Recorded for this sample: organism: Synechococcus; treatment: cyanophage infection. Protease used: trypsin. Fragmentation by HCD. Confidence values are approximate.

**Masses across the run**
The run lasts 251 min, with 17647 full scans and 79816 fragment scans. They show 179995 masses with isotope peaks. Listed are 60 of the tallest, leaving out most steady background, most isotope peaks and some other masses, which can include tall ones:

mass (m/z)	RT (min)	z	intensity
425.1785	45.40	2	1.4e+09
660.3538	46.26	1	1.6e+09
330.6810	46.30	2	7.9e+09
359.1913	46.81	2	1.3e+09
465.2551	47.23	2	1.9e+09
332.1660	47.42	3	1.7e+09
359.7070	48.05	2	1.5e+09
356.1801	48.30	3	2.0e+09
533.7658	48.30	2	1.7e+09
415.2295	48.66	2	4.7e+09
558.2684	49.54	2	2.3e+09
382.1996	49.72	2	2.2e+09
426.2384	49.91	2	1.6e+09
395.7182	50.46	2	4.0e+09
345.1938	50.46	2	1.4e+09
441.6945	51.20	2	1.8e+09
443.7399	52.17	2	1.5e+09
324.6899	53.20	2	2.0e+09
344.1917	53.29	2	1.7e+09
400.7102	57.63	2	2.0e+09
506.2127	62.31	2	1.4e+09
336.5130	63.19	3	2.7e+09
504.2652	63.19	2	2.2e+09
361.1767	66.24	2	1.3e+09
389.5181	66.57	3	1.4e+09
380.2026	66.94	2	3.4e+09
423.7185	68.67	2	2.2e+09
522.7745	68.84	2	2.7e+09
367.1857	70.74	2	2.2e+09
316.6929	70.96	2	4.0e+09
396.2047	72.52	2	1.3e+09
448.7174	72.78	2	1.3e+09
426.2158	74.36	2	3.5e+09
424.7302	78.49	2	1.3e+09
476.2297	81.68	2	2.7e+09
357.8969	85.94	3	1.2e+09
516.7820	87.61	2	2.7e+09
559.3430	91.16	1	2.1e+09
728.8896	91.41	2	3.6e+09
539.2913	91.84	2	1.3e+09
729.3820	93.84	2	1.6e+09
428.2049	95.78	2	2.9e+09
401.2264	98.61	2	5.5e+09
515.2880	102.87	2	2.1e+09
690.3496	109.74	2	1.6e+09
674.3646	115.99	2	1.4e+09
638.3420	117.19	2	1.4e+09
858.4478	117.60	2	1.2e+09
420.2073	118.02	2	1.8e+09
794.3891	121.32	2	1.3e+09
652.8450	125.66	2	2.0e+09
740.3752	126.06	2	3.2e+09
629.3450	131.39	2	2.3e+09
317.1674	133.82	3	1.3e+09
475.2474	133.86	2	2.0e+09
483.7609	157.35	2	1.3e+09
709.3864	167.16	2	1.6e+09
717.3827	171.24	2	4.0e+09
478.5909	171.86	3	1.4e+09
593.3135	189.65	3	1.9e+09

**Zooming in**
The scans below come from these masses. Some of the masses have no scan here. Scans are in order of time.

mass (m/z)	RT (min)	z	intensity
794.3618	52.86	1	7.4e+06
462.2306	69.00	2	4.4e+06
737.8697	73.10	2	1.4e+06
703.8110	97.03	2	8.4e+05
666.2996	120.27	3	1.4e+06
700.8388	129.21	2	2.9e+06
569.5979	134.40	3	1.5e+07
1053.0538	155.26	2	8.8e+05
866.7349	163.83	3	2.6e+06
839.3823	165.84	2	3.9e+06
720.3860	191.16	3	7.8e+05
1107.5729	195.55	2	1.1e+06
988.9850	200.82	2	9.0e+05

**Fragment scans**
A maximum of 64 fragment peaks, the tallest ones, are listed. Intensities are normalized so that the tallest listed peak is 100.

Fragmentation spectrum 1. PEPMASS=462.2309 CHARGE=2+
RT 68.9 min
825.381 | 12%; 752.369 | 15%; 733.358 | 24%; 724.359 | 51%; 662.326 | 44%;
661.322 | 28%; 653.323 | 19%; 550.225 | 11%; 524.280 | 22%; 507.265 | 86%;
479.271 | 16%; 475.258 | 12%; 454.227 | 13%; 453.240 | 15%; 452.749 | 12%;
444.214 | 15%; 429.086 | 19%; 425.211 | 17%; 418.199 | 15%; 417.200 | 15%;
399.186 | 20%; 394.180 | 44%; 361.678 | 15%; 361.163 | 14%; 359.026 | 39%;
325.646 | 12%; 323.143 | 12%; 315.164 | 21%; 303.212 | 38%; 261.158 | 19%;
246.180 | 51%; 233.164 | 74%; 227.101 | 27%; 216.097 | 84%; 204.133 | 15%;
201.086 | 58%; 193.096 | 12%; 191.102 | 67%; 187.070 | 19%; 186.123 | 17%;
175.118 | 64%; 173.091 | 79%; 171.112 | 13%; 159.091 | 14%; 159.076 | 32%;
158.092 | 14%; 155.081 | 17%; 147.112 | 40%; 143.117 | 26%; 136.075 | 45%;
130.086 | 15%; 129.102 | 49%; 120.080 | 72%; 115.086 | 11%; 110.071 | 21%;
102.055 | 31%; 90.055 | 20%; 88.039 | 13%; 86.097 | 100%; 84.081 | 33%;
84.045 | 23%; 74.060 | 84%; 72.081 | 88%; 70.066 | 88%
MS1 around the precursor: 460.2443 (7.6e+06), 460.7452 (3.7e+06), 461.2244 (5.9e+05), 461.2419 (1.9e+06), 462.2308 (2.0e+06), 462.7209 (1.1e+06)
Fragment ions:
| m/z | ion |
|---|---|
| 90.055 | y1 +A |
| 191.102 | y2 +T |
| 417.200 | y4 +PE |
| 323.143 | b4 |
| 394.180 | b5 +A |
| 507.265 | b6 +I |
| 733.358 | b8 +PE |
| 173.091 | y2-H2O |
| 399.186 | y4-H2O |
| 158.092 | a3 |
| 479.271 | a6 |
| 70.066 | imm(P) |
| 74.060 | imm(T) |
| 84.045 | imm(E-H2O) |
| 86.097 | imm(L/I) |
| 102.055 | imm(E) |
| 110.071 | imm(H) |
Leading candidate: AGGHAIPETA
Conf.: near certain, 99%

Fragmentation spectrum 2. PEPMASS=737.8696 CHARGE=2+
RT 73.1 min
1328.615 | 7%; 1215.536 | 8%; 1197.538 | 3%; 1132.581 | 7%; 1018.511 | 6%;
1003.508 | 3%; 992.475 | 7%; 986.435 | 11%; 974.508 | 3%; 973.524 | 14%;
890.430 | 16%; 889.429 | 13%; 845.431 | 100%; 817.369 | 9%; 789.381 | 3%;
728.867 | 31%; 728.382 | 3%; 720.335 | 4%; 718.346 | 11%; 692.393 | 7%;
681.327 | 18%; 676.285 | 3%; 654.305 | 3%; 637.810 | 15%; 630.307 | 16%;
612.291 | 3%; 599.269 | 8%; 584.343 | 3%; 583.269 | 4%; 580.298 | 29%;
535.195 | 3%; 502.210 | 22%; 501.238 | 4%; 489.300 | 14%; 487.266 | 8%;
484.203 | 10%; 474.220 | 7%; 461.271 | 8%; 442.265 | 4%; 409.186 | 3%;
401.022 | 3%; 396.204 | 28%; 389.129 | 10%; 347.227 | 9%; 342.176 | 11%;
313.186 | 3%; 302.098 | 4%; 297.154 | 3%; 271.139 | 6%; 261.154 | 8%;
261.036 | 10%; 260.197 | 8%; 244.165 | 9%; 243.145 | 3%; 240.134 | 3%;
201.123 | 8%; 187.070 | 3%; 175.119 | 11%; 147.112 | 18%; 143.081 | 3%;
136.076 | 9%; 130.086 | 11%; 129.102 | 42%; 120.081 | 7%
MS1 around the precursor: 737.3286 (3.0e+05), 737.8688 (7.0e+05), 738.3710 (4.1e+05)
Fragment ions:
| m/z | ion |
|---|---|
| 147.112 | y1 +K |
| 260.197 | y2 +L |
| 347.227 | y3 +S |
| 489.300 | y5 +AA |
| 845.431 | y9 |
| 973.524 | y10 +K |
| 487.266 | y10++ |
| 580.298 | y12++ +GE |
| 637.810 | y13++ +D |
| 681.327 | y14++ +S |
| 201.123 | b2 +LS |
| 502.210 | b5 +DGE |
| 630.307 | b6 +K |
| 986.435 | b10 |
| 1215.536 | b13 +AAS |
| 1328.615 | b14 +L |
| 129.102 | y1-H2O |
| 130.086 | y1-NH3 |
| 484.203 | b5-H2O |
| 612.291 | b6-H2O |
| 1197.538 | b13-H2O |
| 599.269 | b13-H2O++ |
| 474.220 | a5 |
| 728.867 | precursor-H2O++ |
| 143.081 | internal-AA |
| 187.070 | internal-GE |
| 302.098 | internal-DGE |
| 389.129 | internal-SDGE |
Leading candidate: LSDGEKPGSDAASLK
Conf.: near certain, 99%

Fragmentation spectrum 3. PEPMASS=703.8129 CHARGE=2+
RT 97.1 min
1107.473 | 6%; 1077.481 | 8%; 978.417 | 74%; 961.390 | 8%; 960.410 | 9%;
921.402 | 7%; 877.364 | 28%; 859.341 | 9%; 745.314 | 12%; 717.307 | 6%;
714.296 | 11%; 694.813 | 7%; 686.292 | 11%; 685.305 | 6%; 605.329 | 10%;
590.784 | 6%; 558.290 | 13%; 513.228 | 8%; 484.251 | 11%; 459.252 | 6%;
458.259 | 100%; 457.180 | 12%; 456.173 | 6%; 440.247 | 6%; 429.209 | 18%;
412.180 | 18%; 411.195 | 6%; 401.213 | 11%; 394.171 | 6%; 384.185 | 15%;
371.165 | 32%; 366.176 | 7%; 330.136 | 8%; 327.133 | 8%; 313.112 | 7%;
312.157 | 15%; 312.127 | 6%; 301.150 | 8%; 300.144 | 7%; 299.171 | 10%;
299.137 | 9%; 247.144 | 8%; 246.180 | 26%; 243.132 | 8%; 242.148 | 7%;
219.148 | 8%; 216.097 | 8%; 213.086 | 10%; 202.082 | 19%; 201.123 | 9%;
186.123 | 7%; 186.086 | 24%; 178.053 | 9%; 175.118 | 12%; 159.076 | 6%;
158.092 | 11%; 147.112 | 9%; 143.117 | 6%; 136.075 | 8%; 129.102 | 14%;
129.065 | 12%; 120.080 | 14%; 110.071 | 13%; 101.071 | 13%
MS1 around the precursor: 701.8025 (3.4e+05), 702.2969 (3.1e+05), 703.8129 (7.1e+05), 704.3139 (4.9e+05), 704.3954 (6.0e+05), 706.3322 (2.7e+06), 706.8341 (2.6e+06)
Fragment ions:
| m/z | ion |
|---|---|
| 371.165 | y3 +HNT |
| 484.251 | y4 +I |
| 714.296 | y6 +DD |
| 877.364 | y7 +Y |
| 978.417 | y8 +T |
| 1077.481 | y9 +V |
| 129.065 | b2 +GA |
| 216.097 | b3 +S |
| 330.136 | b4 +N |
| 429.209 | b5 +V |
| 960.410 | y8-H2O |
| 961.390 | y8-NH3 |
| 312.127 | b4-H2O |
| 313.112 | b4-NH3 |
| 411.195 | b5-H2O |
| 412.180 | b5-NH3 |
| 513.228 | b6-NH3 |
| 101.071 | a2 |
| 401.213 | a5 |
| 694.813 | precursor-H2O++ |
| 301.150 | internal-SNV |
| 366.176 | internal-DIH |
| 110.071 | imm(H) |
| 136.075 | imm(Y) |
Leading candidate: GASNVTYDDIHNT
Conf.: near certain, 99%

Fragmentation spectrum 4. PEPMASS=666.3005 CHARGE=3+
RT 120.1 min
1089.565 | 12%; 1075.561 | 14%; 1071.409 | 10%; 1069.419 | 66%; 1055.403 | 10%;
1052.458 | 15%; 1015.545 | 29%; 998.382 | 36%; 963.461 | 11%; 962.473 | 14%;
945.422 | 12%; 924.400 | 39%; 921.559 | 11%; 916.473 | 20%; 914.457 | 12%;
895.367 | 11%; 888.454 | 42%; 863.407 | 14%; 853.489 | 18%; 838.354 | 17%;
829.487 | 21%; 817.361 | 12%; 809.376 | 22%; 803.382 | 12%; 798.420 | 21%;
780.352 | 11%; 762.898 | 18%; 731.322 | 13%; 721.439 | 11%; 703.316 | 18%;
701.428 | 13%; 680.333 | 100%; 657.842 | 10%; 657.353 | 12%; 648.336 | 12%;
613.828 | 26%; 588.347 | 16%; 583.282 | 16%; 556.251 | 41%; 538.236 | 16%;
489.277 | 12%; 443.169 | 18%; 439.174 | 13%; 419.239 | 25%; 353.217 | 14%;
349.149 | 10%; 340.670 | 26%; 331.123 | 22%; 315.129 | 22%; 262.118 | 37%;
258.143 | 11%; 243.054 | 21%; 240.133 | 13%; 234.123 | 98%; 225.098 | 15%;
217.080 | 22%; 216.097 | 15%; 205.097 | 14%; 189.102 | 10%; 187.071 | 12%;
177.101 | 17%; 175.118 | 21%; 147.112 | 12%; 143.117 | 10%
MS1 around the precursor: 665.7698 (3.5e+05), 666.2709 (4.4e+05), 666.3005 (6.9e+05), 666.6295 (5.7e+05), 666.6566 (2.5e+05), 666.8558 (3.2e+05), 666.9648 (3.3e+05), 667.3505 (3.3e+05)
Fragment ions:
| m/z | ion |
|---|---|
| 175.118 | y1 +R |
| 583.282 | y5 |
| 680.333 | y6 +P |
| 340.670 | y6++ |
| 809.376 | y7 +E |
| 924.400 | y8 +D |
| 1052.458 | y9 +Q |
| 225.098 | b2 +SH |
| 443.169 | b4 +SM |
| 556.251 | b5 +I |
| 703.316 | b6 +F |
| 817.361 | b7 +N |
| 945.422 | b8 +Q |
Leading candidate: SHSMIFNQQDEPGTYSR
Conf.: near certain, 99%

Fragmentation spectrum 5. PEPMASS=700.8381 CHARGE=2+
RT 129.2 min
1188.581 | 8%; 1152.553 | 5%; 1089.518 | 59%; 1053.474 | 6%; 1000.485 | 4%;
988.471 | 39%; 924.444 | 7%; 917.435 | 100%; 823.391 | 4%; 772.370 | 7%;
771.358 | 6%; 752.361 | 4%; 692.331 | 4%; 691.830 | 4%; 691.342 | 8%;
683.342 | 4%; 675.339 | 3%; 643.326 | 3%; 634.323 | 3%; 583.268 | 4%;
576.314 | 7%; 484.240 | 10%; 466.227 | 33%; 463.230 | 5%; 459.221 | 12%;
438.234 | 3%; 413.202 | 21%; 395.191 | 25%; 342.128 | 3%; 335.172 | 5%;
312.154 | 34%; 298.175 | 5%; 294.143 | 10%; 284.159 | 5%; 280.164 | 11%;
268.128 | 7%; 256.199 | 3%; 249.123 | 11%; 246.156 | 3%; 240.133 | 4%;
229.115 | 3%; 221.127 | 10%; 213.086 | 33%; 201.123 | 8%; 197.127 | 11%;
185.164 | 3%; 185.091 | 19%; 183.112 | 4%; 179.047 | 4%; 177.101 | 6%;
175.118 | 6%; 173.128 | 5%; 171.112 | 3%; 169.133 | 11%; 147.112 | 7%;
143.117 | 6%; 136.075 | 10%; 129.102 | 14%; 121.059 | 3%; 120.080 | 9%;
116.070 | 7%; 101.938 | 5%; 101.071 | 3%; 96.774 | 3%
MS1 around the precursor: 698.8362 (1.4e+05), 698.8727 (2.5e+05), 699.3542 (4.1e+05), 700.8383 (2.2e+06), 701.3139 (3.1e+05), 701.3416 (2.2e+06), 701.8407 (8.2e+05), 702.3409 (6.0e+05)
Fragment ions:
| m/z | ion |
|---|---|
| 147.112 | y1 +K |
| 752.361 | y8 |
| 823.391 | y9 +A |
| 924.444 | y10 +T |
| 1053.474 | y11 +E |
| 1152.553 | y12 +V |
| 249.123 | b2 +TF |
| 129.102 | y1-H2O |
| 459.221 | b4-H2O |
| 221.127 | a2 |
| 691.830 | precursor-H2O++ |
| 692.331 | precursor-NH3++ |
| 120.080 | imm(F) |
Leading candidate: TFVETAMSSGGSVK
Conf.: very likely, 90%

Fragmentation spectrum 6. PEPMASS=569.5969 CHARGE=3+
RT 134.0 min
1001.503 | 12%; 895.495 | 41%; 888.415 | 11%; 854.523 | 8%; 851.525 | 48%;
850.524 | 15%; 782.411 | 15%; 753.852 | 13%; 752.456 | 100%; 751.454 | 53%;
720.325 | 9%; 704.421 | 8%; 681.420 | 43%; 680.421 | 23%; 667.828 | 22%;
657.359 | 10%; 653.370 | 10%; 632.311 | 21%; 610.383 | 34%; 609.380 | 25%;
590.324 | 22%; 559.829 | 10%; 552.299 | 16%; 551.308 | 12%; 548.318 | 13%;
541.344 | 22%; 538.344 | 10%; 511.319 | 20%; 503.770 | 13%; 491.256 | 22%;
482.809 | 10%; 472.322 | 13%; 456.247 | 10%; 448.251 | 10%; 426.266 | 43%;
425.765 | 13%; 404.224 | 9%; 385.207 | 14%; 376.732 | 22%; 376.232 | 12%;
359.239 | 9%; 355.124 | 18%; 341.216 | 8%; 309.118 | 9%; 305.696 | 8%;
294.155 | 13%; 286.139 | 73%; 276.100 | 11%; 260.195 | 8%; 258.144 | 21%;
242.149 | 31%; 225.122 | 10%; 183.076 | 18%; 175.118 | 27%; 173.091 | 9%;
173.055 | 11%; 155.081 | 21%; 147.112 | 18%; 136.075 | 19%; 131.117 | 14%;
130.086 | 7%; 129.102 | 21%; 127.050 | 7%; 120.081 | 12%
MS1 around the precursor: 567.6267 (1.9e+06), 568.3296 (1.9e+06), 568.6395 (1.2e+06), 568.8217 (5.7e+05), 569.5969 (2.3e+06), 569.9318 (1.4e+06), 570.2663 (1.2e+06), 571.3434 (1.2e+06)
Fragment ions:
| m/z | ion |
|---|---|
| 147.112 | y1 +K |
| 260.195 | y2 +L |
| 657.359 | y5 +YAY |
| 552.299 | y8++ +FNK(+57.02) |
| 632.311 | y9++ +C(+57.02) |
| 667.828 | y10++ +A |
| 753.852 | y12++ +GD |
| 129.102 | y1-H2O |
| 130.086 | y1-NH3 |
| 183.076 | b2-H2O |
| 355.124 | b4-H2O |
| 173.091 | a2 |
| 120.081 | imm(F) |
| 136.075 | imm(Y) |
Leading candidate: EAGDAC(+57.02)FNK(+57.02)YAYLK
Conf.: likely, 70%

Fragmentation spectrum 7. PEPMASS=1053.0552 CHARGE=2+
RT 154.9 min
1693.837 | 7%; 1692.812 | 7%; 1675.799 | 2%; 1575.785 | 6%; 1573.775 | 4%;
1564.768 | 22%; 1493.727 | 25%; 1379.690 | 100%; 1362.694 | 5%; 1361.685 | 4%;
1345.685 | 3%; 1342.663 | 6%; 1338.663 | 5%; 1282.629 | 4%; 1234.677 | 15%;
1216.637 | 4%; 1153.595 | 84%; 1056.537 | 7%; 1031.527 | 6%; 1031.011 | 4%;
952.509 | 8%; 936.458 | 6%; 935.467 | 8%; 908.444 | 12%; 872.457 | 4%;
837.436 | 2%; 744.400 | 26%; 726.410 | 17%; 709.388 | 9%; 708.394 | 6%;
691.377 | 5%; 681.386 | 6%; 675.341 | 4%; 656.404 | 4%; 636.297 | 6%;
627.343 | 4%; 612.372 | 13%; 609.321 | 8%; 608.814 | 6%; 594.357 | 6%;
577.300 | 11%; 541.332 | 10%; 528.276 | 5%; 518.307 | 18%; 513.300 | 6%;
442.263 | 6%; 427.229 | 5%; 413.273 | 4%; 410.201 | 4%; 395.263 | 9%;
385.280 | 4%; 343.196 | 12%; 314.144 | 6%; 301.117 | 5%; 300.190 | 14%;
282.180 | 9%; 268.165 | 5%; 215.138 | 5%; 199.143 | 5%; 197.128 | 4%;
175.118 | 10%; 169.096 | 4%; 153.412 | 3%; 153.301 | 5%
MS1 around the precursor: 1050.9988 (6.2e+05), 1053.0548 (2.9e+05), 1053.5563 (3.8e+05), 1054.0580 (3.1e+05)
Fragment ions:
| m/z | ion |
|---|---|
| 175.118 | y1 +R |
| 518.307 | y4 +PFV |
| 744.400 | y6 +PE |
| 872.457 | y7 +Q |
| 1056.537 | y9 +PS |
| 1153.595 | y10 +P |
| 577.300 | y10++ |
| 1282.629 | y11 +E |
| 1379.690 | y12 +P |
| 1493.727 | y13 +N |
| 1564.768 | y14 +A |
| 1692.812 | y15 +Q |
| 199.143 | b2 +VV |
| 300.190 | b3 +T |
| 413.273 | b4 +L |
| 541.332 | b5 +Q |
| 612.372 | b6 +A |
| 726.410 | b7 +N |
| 952.509 | b9 +PE |
| 1361.685 | b13 |
| 1675.799 | y15-NH3 |
| 282.180 | b3-H2O |
| 395.263 | b4-H2O |
| 594.357 | b6-H2O |
| 708.394 | b7-H2O |
| 709.388 | b7-NH3 |
| 385.280 | a4 |
| 197.128 | internal-TL-H2O |
| 215.138 | internal-TL |
| 314.144 | internal-QAN |
| 343.196 | internal-TLQ |
| 410.201 | internal-PPSQ |
| 427.229 | internal-LQAN |
| 442.263 | internal-VTLQ |
| 636.297 | internal-PEPPSQ |
| 1362.694 | b13 iso1 |
Leading candidate: VVTLQANPEPPSQPEPFVR
Conf.: near certain, 99%

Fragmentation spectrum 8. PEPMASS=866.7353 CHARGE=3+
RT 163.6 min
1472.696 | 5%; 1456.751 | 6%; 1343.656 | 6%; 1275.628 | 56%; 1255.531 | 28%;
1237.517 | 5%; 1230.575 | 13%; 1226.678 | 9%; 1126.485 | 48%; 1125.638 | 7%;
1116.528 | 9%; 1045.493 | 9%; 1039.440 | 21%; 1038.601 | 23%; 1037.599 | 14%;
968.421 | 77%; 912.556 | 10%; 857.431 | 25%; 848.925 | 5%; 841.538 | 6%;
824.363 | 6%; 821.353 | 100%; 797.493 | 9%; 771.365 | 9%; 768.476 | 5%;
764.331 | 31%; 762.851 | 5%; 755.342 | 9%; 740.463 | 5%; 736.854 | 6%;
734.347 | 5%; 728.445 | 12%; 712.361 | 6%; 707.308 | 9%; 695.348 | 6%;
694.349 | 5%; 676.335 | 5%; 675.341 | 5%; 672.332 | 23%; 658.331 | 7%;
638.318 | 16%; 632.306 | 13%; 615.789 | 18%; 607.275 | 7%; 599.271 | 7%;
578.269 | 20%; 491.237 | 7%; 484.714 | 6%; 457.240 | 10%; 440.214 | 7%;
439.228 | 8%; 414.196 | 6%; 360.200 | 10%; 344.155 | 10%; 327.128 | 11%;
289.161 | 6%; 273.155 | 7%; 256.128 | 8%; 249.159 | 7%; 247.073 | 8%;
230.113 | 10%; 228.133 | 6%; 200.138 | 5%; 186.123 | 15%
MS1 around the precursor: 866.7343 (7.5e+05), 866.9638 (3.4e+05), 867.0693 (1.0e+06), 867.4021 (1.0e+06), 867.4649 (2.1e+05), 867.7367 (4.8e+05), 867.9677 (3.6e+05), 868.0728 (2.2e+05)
Fragment ions: none made
Leading candidate: none found

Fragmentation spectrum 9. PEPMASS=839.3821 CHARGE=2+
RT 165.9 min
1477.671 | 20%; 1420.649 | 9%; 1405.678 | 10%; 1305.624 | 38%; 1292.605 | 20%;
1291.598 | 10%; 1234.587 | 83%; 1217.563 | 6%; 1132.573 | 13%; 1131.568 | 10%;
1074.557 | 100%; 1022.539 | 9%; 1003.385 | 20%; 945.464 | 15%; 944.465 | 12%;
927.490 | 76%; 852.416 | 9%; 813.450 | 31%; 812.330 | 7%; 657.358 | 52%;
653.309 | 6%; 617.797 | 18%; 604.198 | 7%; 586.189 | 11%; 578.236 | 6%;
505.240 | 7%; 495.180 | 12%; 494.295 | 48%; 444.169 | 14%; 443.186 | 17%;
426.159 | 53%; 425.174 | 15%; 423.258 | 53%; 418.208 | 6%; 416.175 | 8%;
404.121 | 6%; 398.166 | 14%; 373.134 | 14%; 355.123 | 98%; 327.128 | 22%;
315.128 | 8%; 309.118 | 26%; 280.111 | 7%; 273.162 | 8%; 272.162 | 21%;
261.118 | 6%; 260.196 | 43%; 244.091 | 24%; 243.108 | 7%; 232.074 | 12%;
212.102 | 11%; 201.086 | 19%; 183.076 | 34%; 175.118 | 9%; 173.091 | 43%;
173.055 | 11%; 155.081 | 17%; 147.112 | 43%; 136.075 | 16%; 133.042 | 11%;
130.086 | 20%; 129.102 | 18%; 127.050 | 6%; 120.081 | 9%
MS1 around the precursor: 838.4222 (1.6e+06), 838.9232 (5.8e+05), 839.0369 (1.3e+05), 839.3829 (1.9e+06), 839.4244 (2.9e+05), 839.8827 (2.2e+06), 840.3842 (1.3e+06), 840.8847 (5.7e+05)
Fragment ions:
| m/z | ion |
|---|---|
| 147.112 | y1 +K |
| 260.196 | y2 +L |
| 423.258 | y3 +Y |
| 494.295 | y4 +A |
| 657.358 | y5 +Y |
| 813.450 | y6 +K(+27.99) |
| 927.490 | y7 +N |
| 1074.557 | y8 +F |
| 1234.587 | y9 +C(+57.02) |
| 617.797 | y9++ |
| 1305.624 | y10 +A |
| 653.309 | y10++ |
| 1420.649 | y11 +D |
| 1477.671 | y12 +G |
| 201.086 | b2 +EA |
| 373.134 | b4 +GD |
| 444.169 | b5 +A |
| 604.198 | b6 +C(+57.02) |
| 129.102 | y1-H2O |
| 130.086 | y1-NH3 |
| 1217.563 | y9-NH3 |
| 183.076 | b2-H2O |
| 355.123 | b4-H2O |
| 426.159 | b5-H2O |
| 586.189 | b6-H2O |
| 1003.385 | b9-H2O |
| 173.091 | a2 |
| 416.175 | a5 |
| 173.055 | internal-GD |
| 232.074 | internal-AC(+57.02) |
| 244.091 | internal-AGD |
| 315.128 | internal-AGDA |
| 398.166 | internal-YAY |
| 404.121 | internal-GDAC(+57.02) |
| 418.208 | internal-FNK(+27.99) |
| 505.240 | internal-NK(+27.99)YA |
| 578.236 | internal-C(+57.02)FNK(+27.99) |
| 120.081 | imm(F) |
| 133.042 | imm(C(cam)) |
| 136.075 | imm(Y) |
Leading candidate: EAGDAC(+57.02)FNK(+27.99)YAYLK
Conf.: very likely, 90%

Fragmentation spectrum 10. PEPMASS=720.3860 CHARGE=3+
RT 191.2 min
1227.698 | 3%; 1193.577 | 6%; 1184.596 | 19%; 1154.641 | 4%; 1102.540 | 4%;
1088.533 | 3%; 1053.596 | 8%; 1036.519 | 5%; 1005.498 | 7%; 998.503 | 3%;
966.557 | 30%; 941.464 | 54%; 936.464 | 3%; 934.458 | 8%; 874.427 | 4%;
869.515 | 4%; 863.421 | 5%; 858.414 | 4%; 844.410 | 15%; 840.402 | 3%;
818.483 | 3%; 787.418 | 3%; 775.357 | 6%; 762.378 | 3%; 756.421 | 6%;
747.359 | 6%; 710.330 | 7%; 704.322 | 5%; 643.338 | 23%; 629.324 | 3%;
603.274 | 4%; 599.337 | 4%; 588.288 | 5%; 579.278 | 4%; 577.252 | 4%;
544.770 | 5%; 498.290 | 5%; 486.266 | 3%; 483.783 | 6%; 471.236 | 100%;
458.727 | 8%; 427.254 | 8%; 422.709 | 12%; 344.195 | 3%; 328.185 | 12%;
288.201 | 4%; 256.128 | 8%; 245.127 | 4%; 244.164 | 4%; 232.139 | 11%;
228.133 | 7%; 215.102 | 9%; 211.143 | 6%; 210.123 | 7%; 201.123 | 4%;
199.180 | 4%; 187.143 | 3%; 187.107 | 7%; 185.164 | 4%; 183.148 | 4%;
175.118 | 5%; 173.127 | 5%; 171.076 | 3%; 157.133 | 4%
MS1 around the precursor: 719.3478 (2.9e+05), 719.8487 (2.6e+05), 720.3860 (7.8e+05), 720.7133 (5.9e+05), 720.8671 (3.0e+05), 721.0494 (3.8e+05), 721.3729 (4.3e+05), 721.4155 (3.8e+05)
Fragment ions:
| m/z | ion |
|---|---|
| 175.118 | y1 +R |
| 288.201 | y2 +I |
| 643.338 | y5 +PEE |
| 756.421 | y6 +L |
| 869.515 | y7 +L |
| 966.557 | y8 +P |
| 483.783 | y8++ |
| 1053.596 | y9 +S |
| 1154.641 | y10 +T |
| 486.266 | b4 |
| 762.378 | b6 +EF |
| 863.421 | b7 +T |
| 934.458 | b8 +A |
| 1005.498 | b9 +A |
| 1193.577 | b11 +TS |
| 936.464 | b17++ |
| 458.727 | b8-H2O++ |
| 1088.533 | b10-H2O |
| 544.770 | b10-H2O++ |
| 588.288 | b11-H2O++ |
Leading candidate: RLTDEFTAATSPLLPEEIR
Conf.: very likely, 90%

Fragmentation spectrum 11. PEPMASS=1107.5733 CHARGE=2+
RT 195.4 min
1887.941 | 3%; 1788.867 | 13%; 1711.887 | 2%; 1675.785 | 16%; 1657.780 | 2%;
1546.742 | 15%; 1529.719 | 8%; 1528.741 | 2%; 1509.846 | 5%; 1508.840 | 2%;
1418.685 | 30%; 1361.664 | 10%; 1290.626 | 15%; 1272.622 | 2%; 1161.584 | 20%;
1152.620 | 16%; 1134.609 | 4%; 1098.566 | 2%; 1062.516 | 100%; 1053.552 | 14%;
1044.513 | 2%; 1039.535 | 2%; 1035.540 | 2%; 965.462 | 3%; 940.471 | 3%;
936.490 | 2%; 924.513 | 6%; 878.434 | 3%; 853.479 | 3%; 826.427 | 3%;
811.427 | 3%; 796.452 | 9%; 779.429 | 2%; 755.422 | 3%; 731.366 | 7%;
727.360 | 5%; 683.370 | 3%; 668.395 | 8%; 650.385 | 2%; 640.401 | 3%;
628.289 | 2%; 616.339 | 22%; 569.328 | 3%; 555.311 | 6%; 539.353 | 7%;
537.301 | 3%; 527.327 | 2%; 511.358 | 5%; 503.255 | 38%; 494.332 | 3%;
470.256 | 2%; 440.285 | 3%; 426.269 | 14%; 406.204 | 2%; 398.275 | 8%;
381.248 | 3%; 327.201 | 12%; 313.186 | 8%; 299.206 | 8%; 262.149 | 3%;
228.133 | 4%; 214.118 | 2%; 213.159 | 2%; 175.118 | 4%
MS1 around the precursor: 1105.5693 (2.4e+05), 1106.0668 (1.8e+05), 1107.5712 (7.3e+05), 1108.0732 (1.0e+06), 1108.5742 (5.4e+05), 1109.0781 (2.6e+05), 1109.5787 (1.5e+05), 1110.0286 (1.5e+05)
Fragment ions:
| m/z | ion |
|---|---|
| 175.118 | y1 +R |
| 262.149 | y2 +S |
| 406.204 | y4 +GS |
| 503.255 | y5 +P |
| 616.339 | y6 +L |
| 731.366 | y7 +D |
| 878.434 | y8 +F |
| 965.462 | y9 +S |
| 1062.516 | y10 +P |
| 1161.584 | y11 +V |
| 1290.626 | y12 +E |
| 1361.664 | y13 +A |
| 1418.685 | y14 +G |
| 1546.742 | y15 +Q |
| 1675.785 | y16 +E |
| 1788.867 | y17 +L |
| 1887.941 | y18 +V |
| 228.133 | b3 +LGG |
| 327.201 | b4 +V |
| 426.269 | b5 +V |
| 539.353 | b6 +L |
| 668.395 | b7 +E |
| 796.452 | b8 +Q |
| 853.479 | b9 +G |
| 924.513 | b10 +A |
| 1053.552 | b11 +E |
| 1152.620 | b12 +V |
| 1711.887 | b17 |
| 1044.513 | y10-H2O |
| 1272.622 | y12-H2O |
| 1528.741 | y15-H2O |
| 1529.719 | y15-NH3 |
| 1657.780 | y16-H2O |
| 650.385 | b7-H2O |
| 779.429 | b8-NH3 |
| 1035.540 | b11-H2O |
| 1134.609 | b12-H2O |
| 299.206 | a4 |
| 398.275 | a5 |
| 511.358 | a6 |
| 640.401 | a7 |
| 1098.566 | precursor-H2O++ |
| 213.159 | internal-VL |
| 214.118 | internal-GGV |
| 313.186 | internal-GGVV |
| 470.256 | internal-VLEQ |
Leading candidate: LGGVVLEQGAEVPSFDLPGSSR
Conf.: near certain, 99%

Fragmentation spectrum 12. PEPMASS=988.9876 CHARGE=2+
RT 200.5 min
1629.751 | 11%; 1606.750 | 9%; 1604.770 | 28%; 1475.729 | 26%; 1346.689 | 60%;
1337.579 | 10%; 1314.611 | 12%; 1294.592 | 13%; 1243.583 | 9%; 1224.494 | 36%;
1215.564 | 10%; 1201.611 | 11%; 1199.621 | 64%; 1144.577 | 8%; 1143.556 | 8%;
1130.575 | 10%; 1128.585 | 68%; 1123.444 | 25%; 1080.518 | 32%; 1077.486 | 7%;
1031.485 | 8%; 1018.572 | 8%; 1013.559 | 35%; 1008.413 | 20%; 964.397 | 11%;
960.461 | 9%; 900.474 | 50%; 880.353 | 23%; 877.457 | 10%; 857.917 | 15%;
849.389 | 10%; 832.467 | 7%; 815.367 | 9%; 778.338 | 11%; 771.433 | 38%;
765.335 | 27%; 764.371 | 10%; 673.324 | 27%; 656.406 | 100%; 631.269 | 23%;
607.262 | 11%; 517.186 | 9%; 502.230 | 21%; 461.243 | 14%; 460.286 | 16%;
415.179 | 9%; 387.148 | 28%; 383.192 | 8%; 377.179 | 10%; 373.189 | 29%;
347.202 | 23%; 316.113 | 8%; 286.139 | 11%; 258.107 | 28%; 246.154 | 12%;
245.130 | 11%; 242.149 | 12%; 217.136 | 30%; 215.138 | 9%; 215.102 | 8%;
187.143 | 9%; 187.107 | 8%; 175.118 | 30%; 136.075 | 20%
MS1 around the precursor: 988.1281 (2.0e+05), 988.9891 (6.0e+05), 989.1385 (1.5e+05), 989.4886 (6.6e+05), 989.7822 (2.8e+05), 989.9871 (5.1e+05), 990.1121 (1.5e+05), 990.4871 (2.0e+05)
Fragment ions:
| m/z | ion |
|---|---|
| 175.118 | y1 +R |
| 246.154 | y2 +A |
| 347.202 | y3 +T |
| 460.286 | y4 +L |
| 656.406 | y6 +PV |
| 771.433 | y7 +D |
| 900.474 | y8 +E |
| 1013.559 | y9 +L |
| 1128.585 | y10 +D |
| 1199.621 | y11 +A |
| 1346.689 | y12 +F |
| 1475.729 | y13 +E |
| 1604.770 | y14 +E |
| 245.130 | b2 +MI |
| 373.189 | b3 +Q |
| 502.230 | b4 +E |
| 631.269 | b5 +E |
| 778.338 | b6 +F |
| 964.397 | b8 +AD |
| 1077.486 | b9 +L |
| 857.917 | y15-H2O++ |
| 217.136 | a2 |
| 187.143 | internal-LT-CO |
| 215.138 | internal-LT |
| 242.149 | internal-IQ |
| 258.107 | internal-QE |
| 387.148 | internal-QEE |
Leading candidate: MIQEEFADLEDPVLTAR
Conf.: near certain, 99%

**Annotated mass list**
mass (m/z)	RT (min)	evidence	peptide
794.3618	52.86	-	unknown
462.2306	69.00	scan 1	AGGHAIPETA
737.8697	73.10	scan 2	LSDGEKPGSDAASLK
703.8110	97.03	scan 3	GASNVTYDDIHNT
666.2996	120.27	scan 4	SHSMIFNQQDEPGTYSR
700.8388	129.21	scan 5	TFVETAMSSGGSVK
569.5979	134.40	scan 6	EAGDAC(+57.02)FNK(+57.02)YAYLK (uncertain)
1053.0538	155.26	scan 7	VVTLQANPEPPSQPEPFVR
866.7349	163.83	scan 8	unknown
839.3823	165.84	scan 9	EAGDAC(+57.02)FNK(+27.99)YAYLK
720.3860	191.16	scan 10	RLTDEFTAATSPLLPEEIR
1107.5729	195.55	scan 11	LGGVVLEQGAEVPSFDLPGSSR
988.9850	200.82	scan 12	MIQEEFADLEDPVLTAR